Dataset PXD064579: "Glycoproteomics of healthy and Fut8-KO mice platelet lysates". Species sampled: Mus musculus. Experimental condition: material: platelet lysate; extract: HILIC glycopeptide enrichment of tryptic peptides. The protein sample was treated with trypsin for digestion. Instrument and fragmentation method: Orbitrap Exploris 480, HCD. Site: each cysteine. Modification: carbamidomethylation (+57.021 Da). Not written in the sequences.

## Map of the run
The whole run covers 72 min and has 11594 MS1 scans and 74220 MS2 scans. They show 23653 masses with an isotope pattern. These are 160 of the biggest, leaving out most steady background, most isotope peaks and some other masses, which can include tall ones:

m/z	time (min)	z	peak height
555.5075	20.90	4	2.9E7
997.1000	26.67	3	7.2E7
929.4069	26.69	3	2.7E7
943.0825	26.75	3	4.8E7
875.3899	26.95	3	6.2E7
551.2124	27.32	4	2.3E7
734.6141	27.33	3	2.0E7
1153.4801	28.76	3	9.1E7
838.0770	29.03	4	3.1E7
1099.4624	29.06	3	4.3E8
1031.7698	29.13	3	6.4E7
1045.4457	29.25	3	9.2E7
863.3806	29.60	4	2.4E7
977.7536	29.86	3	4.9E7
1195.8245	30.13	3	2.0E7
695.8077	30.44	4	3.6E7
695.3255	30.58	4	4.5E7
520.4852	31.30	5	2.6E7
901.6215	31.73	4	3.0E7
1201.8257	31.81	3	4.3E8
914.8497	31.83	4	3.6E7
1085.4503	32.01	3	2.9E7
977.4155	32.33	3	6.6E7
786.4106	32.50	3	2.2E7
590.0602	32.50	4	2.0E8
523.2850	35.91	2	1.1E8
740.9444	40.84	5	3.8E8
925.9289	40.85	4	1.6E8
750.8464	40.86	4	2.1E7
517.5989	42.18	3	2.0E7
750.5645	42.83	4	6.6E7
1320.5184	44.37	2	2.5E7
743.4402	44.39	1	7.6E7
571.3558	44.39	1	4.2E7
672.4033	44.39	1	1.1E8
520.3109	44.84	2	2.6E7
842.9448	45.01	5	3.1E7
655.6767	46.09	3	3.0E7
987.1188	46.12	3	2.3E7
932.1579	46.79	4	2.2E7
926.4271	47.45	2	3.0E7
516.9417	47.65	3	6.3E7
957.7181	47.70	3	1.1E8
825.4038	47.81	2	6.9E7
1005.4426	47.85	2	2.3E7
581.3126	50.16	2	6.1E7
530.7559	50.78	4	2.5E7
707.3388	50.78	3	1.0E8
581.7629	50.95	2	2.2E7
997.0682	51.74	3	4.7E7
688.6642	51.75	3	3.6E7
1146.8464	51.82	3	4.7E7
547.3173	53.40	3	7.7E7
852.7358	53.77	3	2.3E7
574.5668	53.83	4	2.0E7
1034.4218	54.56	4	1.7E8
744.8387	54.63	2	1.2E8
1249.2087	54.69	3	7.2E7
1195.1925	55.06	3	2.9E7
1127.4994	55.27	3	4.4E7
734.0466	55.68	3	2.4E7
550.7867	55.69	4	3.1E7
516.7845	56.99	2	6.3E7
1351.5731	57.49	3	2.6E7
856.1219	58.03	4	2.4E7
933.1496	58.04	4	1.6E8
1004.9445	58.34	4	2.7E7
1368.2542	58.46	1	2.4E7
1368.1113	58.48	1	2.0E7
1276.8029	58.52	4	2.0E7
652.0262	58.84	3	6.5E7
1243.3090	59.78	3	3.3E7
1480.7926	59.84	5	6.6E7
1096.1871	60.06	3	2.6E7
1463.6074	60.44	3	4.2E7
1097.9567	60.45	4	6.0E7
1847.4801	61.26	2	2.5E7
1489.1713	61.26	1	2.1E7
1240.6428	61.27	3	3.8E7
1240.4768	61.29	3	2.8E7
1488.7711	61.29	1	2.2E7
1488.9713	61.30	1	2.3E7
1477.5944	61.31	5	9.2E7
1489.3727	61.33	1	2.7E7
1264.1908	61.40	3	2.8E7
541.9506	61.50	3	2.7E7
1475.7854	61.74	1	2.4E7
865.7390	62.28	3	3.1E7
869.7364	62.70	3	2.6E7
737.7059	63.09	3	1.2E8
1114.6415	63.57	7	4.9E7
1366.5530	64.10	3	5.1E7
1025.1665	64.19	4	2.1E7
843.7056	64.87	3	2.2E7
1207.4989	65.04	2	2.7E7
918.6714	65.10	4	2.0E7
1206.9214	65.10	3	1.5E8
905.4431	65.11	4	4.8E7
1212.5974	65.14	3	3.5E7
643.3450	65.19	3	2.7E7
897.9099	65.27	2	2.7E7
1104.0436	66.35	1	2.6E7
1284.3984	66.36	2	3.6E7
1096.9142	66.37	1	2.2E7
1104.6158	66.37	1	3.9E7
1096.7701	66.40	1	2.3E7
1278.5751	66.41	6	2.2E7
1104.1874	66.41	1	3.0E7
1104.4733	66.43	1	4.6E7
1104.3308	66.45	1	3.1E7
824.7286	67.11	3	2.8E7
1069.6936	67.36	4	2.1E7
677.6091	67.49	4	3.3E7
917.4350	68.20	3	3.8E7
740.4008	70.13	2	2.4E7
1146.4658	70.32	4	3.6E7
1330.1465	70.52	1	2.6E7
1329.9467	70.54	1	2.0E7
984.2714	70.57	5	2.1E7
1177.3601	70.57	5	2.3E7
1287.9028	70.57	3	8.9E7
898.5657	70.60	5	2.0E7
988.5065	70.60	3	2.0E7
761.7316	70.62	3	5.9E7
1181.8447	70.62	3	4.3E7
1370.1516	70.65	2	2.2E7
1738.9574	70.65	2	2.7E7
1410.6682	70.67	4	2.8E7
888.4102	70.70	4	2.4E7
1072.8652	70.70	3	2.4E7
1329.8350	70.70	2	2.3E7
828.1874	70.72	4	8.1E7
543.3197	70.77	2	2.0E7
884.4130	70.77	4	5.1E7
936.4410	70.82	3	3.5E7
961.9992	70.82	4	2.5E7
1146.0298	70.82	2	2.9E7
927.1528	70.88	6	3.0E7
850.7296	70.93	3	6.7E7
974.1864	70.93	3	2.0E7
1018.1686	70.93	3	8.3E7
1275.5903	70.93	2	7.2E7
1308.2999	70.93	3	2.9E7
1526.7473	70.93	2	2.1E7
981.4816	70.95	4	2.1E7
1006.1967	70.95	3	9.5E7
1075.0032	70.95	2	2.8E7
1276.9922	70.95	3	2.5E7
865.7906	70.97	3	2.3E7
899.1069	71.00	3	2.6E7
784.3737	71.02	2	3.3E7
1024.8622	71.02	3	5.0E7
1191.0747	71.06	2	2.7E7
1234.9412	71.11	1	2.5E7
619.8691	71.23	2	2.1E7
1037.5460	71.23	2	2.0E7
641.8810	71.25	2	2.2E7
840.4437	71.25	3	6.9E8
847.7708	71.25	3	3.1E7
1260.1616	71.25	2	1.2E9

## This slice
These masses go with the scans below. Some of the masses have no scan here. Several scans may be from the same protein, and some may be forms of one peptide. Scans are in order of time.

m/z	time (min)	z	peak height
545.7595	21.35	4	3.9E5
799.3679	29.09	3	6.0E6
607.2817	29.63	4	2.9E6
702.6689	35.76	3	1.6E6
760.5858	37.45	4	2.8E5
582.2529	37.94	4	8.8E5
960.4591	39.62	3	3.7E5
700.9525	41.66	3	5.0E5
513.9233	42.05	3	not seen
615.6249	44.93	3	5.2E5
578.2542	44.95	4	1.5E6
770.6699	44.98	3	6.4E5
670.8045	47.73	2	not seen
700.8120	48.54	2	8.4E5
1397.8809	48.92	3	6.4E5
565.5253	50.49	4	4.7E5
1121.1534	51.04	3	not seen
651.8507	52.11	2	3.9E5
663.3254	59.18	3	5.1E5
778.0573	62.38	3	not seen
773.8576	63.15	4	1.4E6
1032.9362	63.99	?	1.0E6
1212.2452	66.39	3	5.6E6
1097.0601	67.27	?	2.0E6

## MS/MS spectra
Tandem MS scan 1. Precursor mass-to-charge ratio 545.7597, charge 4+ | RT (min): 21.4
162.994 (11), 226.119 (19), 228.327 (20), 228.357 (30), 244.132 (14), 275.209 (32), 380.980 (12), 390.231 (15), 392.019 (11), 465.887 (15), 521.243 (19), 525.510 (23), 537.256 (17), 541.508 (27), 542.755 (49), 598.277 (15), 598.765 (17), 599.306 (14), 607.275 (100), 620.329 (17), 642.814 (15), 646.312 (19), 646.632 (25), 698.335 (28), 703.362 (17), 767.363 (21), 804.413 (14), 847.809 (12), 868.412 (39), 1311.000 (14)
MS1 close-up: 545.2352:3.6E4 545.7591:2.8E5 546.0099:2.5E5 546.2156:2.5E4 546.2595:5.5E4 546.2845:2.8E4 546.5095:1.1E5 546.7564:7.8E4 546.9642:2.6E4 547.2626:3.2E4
Proposed sequence: DKEEQRPSNEVTM[Oxidation]ETDKK [90%]
Peak assignments: y2 = 275.209, y3 = 390.231, y5 = 620.329, y6 = 767.363, y7 = 868.412, y16^3 = 646.312, b2 = 244.132, b9^2 = 542.755, b10^2 = 607.275, y6-64 = 703.362, y7-64 = 804.413, b2-18 = 226.119, b10-18^2 = 598.277, b10-17^2 = 598.765, b12-18^2 = 698.335, p-17^4 = 541.508

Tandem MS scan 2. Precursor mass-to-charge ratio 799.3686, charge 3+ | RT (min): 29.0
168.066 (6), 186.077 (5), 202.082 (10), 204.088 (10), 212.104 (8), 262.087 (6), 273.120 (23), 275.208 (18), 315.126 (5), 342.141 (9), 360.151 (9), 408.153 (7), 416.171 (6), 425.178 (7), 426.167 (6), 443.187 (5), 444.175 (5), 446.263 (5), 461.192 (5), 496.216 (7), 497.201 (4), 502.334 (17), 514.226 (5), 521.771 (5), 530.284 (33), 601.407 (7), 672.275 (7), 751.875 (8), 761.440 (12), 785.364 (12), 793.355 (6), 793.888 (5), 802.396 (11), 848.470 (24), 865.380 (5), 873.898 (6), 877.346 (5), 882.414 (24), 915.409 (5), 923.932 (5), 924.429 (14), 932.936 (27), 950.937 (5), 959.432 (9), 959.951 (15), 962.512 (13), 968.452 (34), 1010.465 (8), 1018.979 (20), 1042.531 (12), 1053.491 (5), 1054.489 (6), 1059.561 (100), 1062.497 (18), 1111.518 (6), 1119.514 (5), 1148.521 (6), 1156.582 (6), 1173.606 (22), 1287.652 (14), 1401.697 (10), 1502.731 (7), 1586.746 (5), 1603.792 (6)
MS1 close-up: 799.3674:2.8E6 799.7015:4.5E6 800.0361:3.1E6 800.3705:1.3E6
Proposed sequence: TGNSTATCTTNNNPNSCVNIKK [99%]
Peak assignments: y2 = 275.208, y4 = 502.334, y5 = 601.407, y6 = 761.440, y7 = 848.470, y8 = 962.512, y9 = 1059.561, y9^2 = 530.284, y10 = 1173.606, y11 = 1287.652, y12 = 1401.697, y13 = 1502.731, y13^2 = 751.875, y14 = 1603.792, y14^2 = 802.396, y15^2 = 882.414, y16^2 = 932.936, y17^2 = 968.452, y18^2 = 1018.979, y19^2 = 1062.497, y20^2 = 1119.514, b3 = 273.120, b4 = 360.151, b5 = 461.192, y9-17 = 1042.531, y9-17^2 = 521.771, y10-17 = 1156.582, y14-17 = 1586.746, y14-17^2 = 793.888, y15-17^2 = 873.898, y16-18^2 = 923.932, y16-17^2 = 924.429, y17-17^2 = 959.951, y18-17^2 = 1010.465, y19-18^2 = 1053.491, b4-18 = 342.141, b5-18 = 443.187, b5-17 = 444.175, b6-18 = 514.226, b9-17 = 877.346, p-18^3 = 793.355, internal-NS = 202.082, internal-NP = 212.104, internal-TC = 262.087, internal-PNSCVN = 672.275

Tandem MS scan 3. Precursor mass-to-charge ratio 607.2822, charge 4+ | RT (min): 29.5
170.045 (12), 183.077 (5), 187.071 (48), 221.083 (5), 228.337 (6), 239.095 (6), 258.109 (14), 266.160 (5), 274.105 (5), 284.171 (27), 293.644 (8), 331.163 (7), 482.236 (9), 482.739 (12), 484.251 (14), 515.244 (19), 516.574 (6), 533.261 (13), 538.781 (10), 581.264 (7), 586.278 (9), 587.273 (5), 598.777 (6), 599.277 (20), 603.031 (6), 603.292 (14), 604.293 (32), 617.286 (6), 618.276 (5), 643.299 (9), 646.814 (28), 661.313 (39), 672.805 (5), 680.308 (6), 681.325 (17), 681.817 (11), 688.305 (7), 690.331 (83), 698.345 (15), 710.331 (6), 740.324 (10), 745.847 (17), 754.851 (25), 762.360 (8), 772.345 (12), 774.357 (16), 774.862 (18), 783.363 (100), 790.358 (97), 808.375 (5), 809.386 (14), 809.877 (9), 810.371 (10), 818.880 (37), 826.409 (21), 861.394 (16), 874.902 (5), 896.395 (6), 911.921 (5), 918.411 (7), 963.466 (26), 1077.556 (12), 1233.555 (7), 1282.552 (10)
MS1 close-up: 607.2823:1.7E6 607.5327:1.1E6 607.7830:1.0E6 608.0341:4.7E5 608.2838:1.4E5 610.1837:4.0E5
Proposed sequence: KSDTTAGEAGESSELHQVDAEHK [99%]
Peak assignments: y2 = 284.171, y4 = 484.251, y5 = 599.277, y6 = 698.345, y7 = 826.409, y8 = 963.466, y8^2 = 482.236, y9^2 = 538.781, y10^2 = 603.292, y11^2 = 646.814, y12^2 = 690.331, y13^2 = 754.851, y14^2 = 783.363, y15^2 = 818.880, y17^2 = 911.921, b3 = 331.163, b5 = 533.261, b6 = 604.293, b7 = 661.313, b8 = 790.358, b9 = 861.394, b10 = 918.411, y2-18 = 266.160, y5-18 = 581.264, y6-17 = 681.325, y7-17 = 809.386, y12-17^2 = 681.817, y13-18^2 = 745.847, y14-18^2 = 774.357, y15-18^2 = 809.877, y15-17^2 = 810.371, b5-18 = 515.244, b6-18 = 586.278, b6-17 = 587.273, b6-18^2 = 293.644, b7-18 = 643.299, b8-18 = 772.345, a8 = 762.360, p-17^4 = 603.031, internal-GE = 187.071, internal-AGE = 258.109, internal-GES = 274.105, y14-18^2 M+1 = 774.862

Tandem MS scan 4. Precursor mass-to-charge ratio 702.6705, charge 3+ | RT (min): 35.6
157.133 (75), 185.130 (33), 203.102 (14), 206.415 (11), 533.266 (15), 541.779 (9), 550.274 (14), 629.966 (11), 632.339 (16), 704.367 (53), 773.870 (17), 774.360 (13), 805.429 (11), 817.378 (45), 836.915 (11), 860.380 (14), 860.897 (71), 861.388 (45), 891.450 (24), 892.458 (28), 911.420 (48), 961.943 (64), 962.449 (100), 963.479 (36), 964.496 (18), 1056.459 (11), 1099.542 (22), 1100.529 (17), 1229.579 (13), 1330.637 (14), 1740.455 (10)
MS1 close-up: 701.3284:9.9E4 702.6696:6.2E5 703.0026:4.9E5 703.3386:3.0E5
Proposed sequence: ALTTSSSETEHASTAVAASER [90%]
Peak assignments: y5 = 533.266, y6 = 632.339, y9 = 891.450, y11 = 1099.542, y11^2 = 550.274, y17^2 = 860.380, b2 = 185.130, a2 = 157.133, y9 M+1 = 892.458

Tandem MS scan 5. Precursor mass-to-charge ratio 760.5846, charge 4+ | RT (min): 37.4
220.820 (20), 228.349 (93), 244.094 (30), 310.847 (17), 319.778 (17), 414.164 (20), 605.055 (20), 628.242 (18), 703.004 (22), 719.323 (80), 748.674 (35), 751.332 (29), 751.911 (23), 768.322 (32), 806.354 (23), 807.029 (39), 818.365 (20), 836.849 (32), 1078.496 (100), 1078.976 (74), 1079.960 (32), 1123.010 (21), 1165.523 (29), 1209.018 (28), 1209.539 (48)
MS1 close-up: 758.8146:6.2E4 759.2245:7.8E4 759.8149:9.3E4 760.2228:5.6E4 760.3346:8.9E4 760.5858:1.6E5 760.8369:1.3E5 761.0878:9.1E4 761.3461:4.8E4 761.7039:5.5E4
Proposed sequence: unidentified

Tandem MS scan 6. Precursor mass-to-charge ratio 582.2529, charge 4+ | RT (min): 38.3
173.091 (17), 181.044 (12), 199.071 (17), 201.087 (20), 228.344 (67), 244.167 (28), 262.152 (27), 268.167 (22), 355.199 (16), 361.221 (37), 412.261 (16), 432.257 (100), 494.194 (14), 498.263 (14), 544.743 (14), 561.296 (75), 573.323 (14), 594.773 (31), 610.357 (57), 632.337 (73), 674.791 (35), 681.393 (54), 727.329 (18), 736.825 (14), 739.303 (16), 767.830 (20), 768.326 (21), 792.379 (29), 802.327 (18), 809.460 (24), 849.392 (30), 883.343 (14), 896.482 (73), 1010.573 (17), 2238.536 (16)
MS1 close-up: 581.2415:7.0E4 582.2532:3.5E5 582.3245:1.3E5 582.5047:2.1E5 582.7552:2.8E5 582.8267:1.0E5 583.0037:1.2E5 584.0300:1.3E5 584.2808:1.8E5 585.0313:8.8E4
Proposed sequence: PKHEFSVDM[Oxidation]TCEGCAEAVSR [90%]
Peak assignments: y2 = 262.152, y3 = 361.221, y4 = 432.257, y5 = 561.296, y6 = 632.337, y7 = 792.379, y8 = 849.392, b10^2 = 594.773, b11^2 = 674.791, b12^2 = 739.303, b13^2 = 767.830, b15^2 = 883.343, internal-AE-28 = 173.091, internal-AE = 201.087, b13^2 M+1 = 768.326
Probably mixed in: GPLSQAPTPAPK, charge 2, m/z 582.32; its peaks: y2 = 244.167, b3 = 268.167, b4 = 355.199, y6 = 610.357, y7 = 681.393, y9 = 896.482

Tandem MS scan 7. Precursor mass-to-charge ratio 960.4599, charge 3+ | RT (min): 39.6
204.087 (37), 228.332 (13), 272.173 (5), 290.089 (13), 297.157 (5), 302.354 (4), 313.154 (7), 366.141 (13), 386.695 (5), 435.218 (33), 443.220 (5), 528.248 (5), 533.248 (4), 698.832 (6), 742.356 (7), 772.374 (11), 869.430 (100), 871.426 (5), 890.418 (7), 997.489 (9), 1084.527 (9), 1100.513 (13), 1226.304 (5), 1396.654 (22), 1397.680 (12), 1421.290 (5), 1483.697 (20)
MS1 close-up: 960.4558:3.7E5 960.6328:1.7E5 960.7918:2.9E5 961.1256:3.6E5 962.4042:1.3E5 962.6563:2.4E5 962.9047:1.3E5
Proposed sequence: AKDQPDGTSLSPAQSPSQSQPPAACTPR [90%]
Peak assignments: y2 = 272.173, y4 = 533.248, y7 = 772.374, y7^2 = 386.695, y8 = 869.430, y8^2 = 435.218, y9 = 997.489, y10 = 1084.527, y17^2 = 890.418, b4 = 443.220, b11 = 1100.513, b14 = 1396.654, b14^2 = 698.832, b15 = 1483.697, b15^2 = 742.356, b3-18 = 297.157

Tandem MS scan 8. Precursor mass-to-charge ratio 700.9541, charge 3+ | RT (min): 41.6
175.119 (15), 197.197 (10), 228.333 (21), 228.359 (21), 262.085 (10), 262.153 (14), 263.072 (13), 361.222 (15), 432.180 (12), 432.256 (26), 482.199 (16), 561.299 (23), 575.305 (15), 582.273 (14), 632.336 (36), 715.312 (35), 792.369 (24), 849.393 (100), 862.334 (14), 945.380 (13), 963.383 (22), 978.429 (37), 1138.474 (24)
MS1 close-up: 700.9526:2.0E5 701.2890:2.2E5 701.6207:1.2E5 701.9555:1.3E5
Compared with scan 6, this peptide measures about 225.14 Da lighter. The peaks in common include scan 6's y2, y3, y4, y5, y6, y7 and y8. Shifted by that mass, divided by the ion's charge: that scan's b10^2 to 482.199 (b8^2 here).
Proposed sequence: HEFSVDM[Oxidation]TCEGCAEAVSR [99%]
Peak assignments: y1 = 175.119, y2 = 262.153, y3 = 361.222, y4 = 432.256, y5 = 561.299, y6 = 632.336, y7 = 792.369, y8 = 849.393, y9 = 978.429, y10 = 1138.474, b6 = 715.312, b7 = 862.334, b8 = 963.383, b8^2 = 482.199, b5-18 = 582.273, b8-18 = 945.380, internal-TC = 262.085, internal-DM[Oxidation] = 263.072

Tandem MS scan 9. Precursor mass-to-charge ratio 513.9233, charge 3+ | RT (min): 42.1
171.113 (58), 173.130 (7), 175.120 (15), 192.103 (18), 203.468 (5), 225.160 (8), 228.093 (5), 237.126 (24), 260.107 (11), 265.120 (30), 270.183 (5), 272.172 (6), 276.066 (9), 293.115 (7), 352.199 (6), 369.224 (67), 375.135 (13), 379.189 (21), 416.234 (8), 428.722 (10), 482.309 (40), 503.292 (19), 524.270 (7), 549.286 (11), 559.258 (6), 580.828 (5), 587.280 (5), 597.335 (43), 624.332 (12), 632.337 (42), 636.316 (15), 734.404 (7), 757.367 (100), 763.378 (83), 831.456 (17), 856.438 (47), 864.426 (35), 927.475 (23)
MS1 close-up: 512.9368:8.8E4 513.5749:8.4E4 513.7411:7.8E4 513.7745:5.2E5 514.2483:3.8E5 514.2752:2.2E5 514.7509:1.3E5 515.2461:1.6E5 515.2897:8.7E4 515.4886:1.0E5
Proposed sequence: YESLTDPSKLDSGK [70%]
Peak assignments: y7 = 734.404, y8 = 831.456, y8^2 = 416.234, y10^2 = 524.270, y12^2 = 624.332, b2 = 293.115, a2 = 265.120
Probably mixed in: YTMEINTR, charge 2, m/z 514.25; its peaks: y1 = 175.120, y4 = 503.292, y5 = 632.337, y6 = 763.378, y7 = 864.426

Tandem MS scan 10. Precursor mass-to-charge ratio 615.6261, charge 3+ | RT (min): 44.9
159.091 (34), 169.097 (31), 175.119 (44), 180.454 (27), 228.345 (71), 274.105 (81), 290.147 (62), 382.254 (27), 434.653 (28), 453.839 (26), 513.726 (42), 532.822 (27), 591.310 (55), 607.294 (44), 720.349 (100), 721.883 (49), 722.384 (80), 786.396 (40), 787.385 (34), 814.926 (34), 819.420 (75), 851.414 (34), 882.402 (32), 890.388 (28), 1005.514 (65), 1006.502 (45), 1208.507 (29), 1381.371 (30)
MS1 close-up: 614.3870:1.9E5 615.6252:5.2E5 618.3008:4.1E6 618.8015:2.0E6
Proposed sequence: SGEVMQHAWVEGNSSVK [90%]
Peak assignments: y6 = 591.310, y7 = 720.349, y8 = 819.420, y9 = 1005.514, y11^2 = 607.294, y14^2 = 786.396, b3 = 274.105, b9^2 = 513.726, imm(W) = 159.091

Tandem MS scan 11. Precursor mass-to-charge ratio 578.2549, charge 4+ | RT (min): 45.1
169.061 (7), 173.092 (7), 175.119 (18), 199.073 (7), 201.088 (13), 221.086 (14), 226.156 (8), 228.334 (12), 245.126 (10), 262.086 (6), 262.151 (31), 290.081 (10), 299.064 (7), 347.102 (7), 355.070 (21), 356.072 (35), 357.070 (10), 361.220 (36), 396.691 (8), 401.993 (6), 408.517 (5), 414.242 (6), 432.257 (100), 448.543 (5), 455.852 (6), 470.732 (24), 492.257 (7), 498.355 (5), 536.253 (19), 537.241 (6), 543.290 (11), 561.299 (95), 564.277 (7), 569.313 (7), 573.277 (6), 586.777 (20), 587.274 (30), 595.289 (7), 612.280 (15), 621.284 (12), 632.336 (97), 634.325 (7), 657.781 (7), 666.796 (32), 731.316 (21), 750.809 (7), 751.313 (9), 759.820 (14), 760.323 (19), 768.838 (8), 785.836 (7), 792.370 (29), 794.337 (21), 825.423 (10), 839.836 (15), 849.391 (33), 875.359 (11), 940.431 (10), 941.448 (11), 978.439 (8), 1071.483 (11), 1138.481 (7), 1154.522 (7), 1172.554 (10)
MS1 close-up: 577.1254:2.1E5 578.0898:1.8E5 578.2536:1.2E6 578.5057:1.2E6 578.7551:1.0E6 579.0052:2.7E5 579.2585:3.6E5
Against scan 6, this peptide measures about 15.99 Da lighter. Shared peaks include that scan's y2, y3, y4, y5, y6, y7 and y8. Shifted by that mass, divided by the ion's charge: that scan's b10^2 to 586.777, b11^2 to 666.796, b12^2 to 731.316, b13^2 to 759.820, b15^2 to 875.359.
Proposed sequence: PKHEFSVDMTCEGCAEAVSR [99%]
Peak assignments: y1 = 175.119, y2 = 262.151, y3 = 361.220, y4 = 432.257, y5 = 561.299, y6 = 632.336, y7 = 792.370, y7^2 = 396.691, y8 = 849.391, y9 = 978.439, y10 = 1138.481, b2 = 226.156, b4 = 492.257, b7 = 825.423, b8^2 = 470.732, b9 = 1071.483, b9^2 = 536.253, b10 = 1172.554, b10^2 = 586.777, b11^2 = 666.796, b12^2 = 731.316, b13^2 = 759.820, b14^2 = 839.836, b15^2 = 875.359, y2-17 = 245.126, y4-18 = 414.242, y5-18 = 543.290, b10-18 = 1154.522, b11-18^2 = 657.781, b13-18^2 = 750.809, b13-17^2 = 751.313, internal-AE-28 = 173.092, internal-AE = 201.088, internal-TC = 262.086, internal-CE = 290.081, internal-CEG = 347.102, b13^2 M+1 = 760.323

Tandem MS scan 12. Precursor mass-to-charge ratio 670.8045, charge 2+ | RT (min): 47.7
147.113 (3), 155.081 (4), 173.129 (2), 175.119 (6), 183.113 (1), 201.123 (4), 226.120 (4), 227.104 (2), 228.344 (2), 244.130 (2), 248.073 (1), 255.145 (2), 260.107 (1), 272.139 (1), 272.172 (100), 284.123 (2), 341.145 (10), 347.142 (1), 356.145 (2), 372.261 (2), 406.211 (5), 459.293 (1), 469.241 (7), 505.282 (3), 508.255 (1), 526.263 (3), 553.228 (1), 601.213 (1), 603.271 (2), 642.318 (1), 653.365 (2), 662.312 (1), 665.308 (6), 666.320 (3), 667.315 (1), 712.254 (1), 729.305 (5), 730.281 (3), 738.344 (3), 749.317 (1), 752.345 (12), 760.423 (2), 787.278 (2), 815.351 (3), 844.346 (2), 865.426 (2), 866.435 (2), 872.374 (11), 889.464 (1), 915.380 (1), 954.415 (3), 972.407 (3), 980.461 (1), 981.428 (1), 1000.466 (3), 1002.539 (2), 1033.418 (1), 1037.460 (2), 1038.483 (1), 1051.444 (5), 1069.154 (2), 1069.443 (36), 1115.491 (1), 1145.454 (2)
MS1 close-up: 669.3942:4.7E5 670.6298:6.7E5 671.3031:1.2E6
Proposed sequence: no confident match

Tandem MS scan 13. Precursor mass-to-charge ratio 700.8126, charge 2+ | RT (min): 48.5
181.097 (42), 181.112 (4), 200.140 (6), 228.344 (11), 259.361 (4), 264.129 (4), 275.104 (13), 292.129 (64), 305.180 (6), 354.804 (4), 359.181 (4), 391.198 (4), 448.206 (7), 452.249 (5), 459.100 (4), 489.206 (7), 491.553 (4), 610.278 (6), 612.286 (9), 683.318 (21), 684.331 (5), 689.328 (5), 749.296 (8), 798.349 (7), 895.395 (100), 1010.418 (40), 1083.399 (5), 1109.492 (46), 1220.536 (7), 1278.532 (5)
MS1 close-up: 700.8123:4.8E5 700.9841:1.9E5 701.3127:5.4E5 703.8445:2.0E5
Proposed sequence: YQVDPDACFSAK [99%]
Peak assignments: y3 = 305.180, y4 = 452.249, y5 = 612.286, y6 = 683.318, y7 = 798.349, y8 = 895.395, y8^2 = 448.206, y9 = 1010.418, y10 = 1109.492, b2 = 292.129, b3 = 391.198, y2-18 = 200.140, y11-17 = 1220.536, y11-18^2 = 610.278, b2-17 = 275.104

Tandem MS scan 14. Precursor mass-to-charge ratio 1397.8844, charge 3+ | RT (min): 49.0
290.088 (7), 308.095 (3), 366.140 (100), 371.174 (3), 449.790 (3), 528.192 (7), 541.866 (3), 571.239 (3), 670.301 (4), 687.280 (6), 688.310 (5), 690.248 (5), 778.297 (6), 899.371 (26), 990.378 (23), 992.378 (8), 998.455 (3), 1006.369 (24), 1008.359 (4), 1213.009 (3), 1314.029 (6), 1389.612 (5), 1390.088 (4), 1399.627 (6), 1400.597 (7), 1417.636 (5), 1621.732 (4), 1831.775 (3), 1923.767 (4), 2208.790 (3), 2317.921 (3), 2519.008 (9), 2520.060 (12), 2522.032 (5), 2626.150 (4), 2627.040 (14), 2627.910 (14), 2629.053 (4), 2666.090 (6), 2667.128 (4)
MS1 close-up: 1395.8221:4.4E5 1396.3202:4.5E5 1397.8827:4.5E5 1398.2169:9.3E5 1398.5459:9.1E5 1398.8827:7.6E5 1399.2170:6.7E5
Proposed sequence: none found

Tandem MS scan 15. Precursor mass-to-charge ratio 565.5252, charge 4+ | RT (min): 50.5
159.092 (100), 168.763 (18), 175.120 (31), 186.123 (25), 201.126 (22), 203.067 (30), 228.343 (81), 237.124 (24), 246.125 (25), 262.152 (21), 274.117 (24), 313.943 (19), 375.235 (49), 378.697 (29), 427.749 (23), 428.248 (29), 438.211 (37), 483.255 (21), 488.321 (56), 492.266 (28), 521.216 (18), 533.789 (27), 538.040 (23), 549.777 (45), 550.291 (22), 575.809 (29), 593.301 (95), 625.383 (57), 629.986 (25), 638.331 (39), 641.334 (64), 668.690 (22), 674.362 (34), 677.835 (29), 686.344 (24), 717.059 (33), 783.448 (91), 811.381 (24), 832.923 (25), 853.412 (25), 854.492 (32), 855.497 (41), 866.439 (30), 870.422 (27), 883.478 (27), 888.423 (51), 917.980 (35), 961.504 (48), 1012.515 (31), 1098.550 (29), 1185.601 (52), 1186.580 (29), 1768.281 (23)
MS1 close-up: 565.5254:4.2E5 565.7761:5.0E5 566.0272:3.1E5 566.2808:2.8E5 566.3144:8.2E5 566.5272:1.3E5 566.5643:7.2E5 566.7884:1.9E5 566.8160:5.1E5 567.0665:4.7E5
Proposed sequence: KGDHVTYSWSDEAGTHLLSR [99%]
Peak assignments: y1 = 175.120, y2 = 262.152, y3 = 375.235, y4 = 488.321, y5 = 625.383, y7 = 783.448, y8 = 854.492, y8^2 = 427.749, y9^2 = 492.266, y10 = 1098.550, y10^2 = 549.777, y11 = 1185.601, y11^2 = 593.301, y12^2 = 686.344, y14^2 = 811.381, b2 = 186.123, b4 = 438.211, b6 = 638.331, b8 = 888.423, y9-18^2 = 483.255, y12-17^2 = 677.835, b8-18 = 870.422, internal-SD = 203.067, internal-SW-28 = 246.125, internal-SW = 274.117, imm(W) = 159.092

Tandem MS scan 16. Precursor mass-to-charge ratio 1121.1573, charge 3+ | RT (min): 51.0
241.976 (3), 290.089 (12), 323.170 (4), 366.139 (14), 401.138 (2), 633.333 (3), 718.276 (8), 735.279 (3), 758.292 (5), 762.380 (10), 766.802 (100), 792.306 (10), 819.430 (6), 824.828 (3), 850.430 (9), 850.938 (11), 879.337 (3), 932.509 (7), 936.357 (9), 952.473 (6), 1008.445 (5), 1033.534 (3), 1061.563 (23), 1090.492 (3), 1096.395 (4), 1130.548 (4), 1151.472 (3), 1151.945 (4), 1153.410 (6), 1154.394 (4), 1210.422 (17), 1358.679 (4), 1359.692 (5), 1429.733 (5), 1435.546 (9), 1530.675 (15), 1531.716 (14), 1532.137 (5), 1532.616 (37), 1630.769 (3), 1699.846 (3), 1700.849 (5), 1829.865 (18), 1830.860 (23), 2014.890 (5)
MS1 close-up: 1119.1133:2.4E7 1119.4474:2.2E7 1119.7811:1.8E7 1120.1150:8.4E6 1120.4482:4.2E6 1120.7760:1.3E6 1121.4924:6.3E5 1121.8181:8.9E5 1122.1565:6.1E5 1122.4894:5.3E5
Proposed sequence: TVVPGDHLLEPEAAGGGGGDPPQGGCGSGGGGGGCDR [90%]
Peak assignments: y8 = 735.279, y9 = 792.306, y10 = 879.337, y11 = 936.357, y12 = 1096.395, y13 = 1153.410, y14 = 1210.422, y16 = 1435.546, y16^2 = 718.276, y17 = 1532.616, y17^2 = 766.802, b8 = 819.430, b9 = 932.509, b10 = 1061.563, b13 = 1358.679, b14 = 1429.733, b20 = 1829.865, y17-17^2 = 758.292, internal-PPQ = 323.170, internal-PGDHLL = 633.333, b13 M+1 = 1359.692, b20 M+1 = 1830.860

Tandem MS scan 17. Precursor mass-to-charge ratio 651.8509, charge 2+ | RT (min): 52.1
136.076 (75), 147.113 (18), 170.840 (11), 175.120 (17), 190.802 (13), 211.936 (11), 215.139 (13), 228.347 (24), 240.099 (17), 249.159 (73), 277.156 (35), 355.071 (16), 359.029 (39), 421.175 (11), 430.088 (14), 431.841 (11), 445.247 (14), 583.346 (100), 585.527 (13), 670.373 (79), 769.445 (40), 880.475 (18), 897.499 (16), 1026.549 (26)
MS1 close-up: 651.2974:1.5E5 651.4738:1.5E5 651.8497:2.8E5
Proposed sequence: LYEQVSPPEIK [99%]
Peak assignments: y1 = 147.113, y5 = 583.346, y6 = 670.373, y7 = 769.445, y8 = 897.499, y9 = 1026.549, b2 = 277.156, y8-17 = 880.475, a2 = 249.159, internal-YEQ = 421.175, imm(Y) = 136.076

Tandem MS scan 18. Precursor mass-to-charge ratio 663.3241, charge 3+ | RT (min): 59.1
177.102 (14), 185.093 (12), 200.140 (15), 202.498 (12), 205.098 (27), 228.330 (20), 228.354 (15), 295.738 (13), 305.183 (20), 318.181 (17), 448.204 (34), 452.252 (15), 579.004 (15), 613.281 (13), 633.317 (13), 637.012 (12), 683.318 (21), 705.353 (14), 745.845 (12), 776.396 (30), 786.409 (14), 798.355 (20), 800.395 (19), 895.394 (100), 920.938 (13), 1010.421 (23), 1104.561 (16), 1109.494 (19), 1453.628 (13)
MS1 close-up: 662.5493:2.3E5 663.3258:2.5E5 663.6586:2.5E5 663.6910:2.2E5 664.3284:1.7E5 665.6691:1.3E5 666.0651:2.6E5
Against scan 13, this peptide measures about 587.34 Da heavier. Recurring here: that scan's y3, y4, y6, y7, y8, y8^2, y9 and y10.
Proposed sequence: FGIAAKYQVDPDACFSAK [99%]
Peak assignments: y3 = 305.183, y4 = 452.252, y6 = 683.318, y7 = 798.355, y8 = 895.394, y8^2 = 448.204, y9 = 1010.421, y10 = 1109.494, y17^2 = 920.938, b2 = 205.098, b3 = 318.181, y2-18 = 200.140, a2 = 177.102

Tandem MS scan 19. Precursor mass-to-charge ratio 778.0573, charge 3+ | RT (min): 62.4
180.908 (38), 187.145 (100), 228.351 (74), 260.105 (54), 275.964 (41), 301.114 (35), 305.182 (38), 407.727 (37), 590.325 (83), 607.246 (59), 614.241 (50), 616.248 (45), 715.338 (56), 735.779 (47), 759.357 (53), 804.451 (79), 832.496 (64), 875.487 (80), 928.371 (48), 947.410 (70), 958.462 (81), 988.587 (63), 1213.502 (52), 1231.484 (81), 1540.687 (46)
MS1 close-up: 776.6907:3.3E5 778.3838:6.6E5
Proposed sequence: VCIDSEHSSDTLLATLNK[Carbamyl]TGK [40%]
Peak assignments: y3 = 305.182, y5 = 590.325, y7 = 804.451, y8 = 875.487, y9 = 988.587, b2 = 260.105, b8 = 928.371, b11 = 1231.484, b11^2 = 616.248, b11-18^2 = 607.246

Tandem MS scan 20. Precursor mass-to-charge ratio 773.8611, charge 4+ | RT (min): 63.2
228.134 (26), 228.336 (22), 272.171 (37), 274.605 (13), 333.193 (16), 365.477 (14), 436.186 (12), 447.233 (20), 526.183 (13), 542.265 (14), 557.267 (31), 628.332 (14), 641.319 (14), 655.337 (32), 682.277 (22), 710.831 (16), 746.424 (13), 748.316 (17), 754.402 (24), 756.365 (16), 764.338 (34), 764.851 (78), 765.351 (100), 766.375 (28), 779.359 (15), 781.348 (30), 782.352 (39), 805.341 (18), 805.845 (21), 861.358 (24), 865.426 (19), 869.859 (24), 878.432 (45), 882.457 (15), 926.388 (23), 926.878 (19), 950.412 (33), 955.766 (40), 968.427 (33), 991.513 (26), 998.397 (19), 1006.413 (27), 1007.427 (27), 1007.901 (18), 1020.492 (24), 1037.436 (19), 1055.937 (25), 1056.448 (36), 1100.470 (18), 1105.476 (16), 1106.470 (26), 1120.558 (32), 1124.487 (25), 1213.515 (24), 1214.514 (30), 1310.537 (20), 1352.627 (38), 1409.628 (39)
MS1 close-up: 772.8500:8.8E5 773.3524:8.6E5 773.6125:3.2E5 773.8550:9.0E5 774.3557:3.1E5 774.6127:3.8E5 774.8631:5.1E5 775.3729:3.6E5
Proposed sequence: QVPDKSNIVVCLENGQWSSHETFCEK picked at isotope +1 [98%]
Peak assignments: y3 = 436.186, y7 = 950.412, y8 = 1037.436, y9 = 1124.487, y10 = 1310.537, y12^2 = 748.316, y13^2 = 805.341, y14^2 = 869.859, y15^2 = 926.388, y16^2 = 1006.413, y17^2 = 1055.937, y18^2 = 1105.476, b2 = 228.134, b6 = 655.337, b8 = 882.457, y9-18 = 1106.470, y14-17^2 = 861.358, b8-17 = 865.426, y13^2 M+1 = 805.845, y17^2 M+1 = 1056.448

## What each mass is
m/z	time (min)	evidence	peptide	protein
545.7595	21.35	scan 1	DKEEQRPSNEVTM[Oxidation]ETDKK	Fam114a2 (or a close relative)
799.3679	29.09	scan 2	TGNSTATCTTNNNPNSCVNIKK	Kcna3
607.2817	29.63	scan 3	KSDTTAGEAGESSELHQVDAEHK	Ehbp1l1
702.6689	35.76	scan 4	ALTTSSSETEHASTAVAASER	Nbeal2
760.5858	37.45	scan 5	unknown	-
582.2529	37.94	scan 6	PKHEFSVDM[Oxidation]TCEGCAEAVSR	Atox1
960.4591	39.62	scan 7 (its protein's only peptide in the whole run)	AKDQPDGTSLSPAQSPSQSQPPAACTPR	Mprip (rests on one peptide)
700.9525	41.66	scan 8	HEFSVDM[Oxidation]TCEGCAEAVSR	Atox1
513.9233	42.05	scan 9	YESLTDPSKLDSGK (uncertain)	Hsp90aa1 (or a close relative), if the peptide is right
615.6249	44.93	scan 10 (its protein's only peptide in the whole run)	SGEVMQHAWVEGNSSVK	Dgkg (rests on one peptide)
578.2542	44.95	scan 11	PKHEFSVDMTCEGCAEAVSR	Atox1
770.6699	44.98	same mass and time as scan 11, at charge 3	PKHEFSVDMTCEGCAEAVSR	Atox1
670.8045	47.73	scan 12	unknown	-
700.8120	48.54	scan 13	YQVDPDACFSAK	Vdac1
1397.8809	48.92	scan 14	unknown	-
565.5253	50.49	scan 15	KGDHVTYSWSDEAGTHLLSR	Slamf1
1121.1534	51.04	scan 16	TVVPGDHLLEPEAAGGGGGDPPQGGCGSGGGGGGCDR	Kcna3
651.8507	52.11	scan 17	LYEQVSPPEIK	Slamf1
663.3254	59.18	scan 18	FGIAAKYQVDPDACFSAK	Vdac1
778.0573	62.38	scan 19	VCIDSEHSSDTLLATLNK[Carbamyl]TGK (only a guess)	Atox1, if the peptide is right
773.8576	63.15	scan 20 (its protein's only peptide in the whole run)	QVPDKSNIVVCLENGQWSSHETFCEK picked at isotope +1	Cd55b (or a close relative) (rests on one peptide)
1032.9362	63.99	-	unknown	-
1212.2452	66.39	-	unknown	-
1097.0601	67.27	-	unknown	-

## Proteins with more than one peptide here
- Scans 2 and 16: 2 peptides of Potassium voltage-gated channel subfamily A member 3 (Kcna3, P16390). These scans cover residues 2-38 and 502-523 of its 528 residues.
- Scans 6, 8 and 11: 2 peptides of Copper transport protein ATOX1 (Atox1, O08997). These scans cover residues 2-21 of its 68 residues. Scan 19 may belong here too.
- Scans 13 and 18: 2 peptides of Non-selective voltage-gated ion channel VDAC1 (Vdac1, Q60932). These scans cover residues 232-249 of its 296 residues.
- Scans 15 and 17: 2 peptides of Signaling lymphocytic activation molecule (Slamf1, Q9QUM4). These scans cover residues 138-148 and 171-190 of its 343 residues.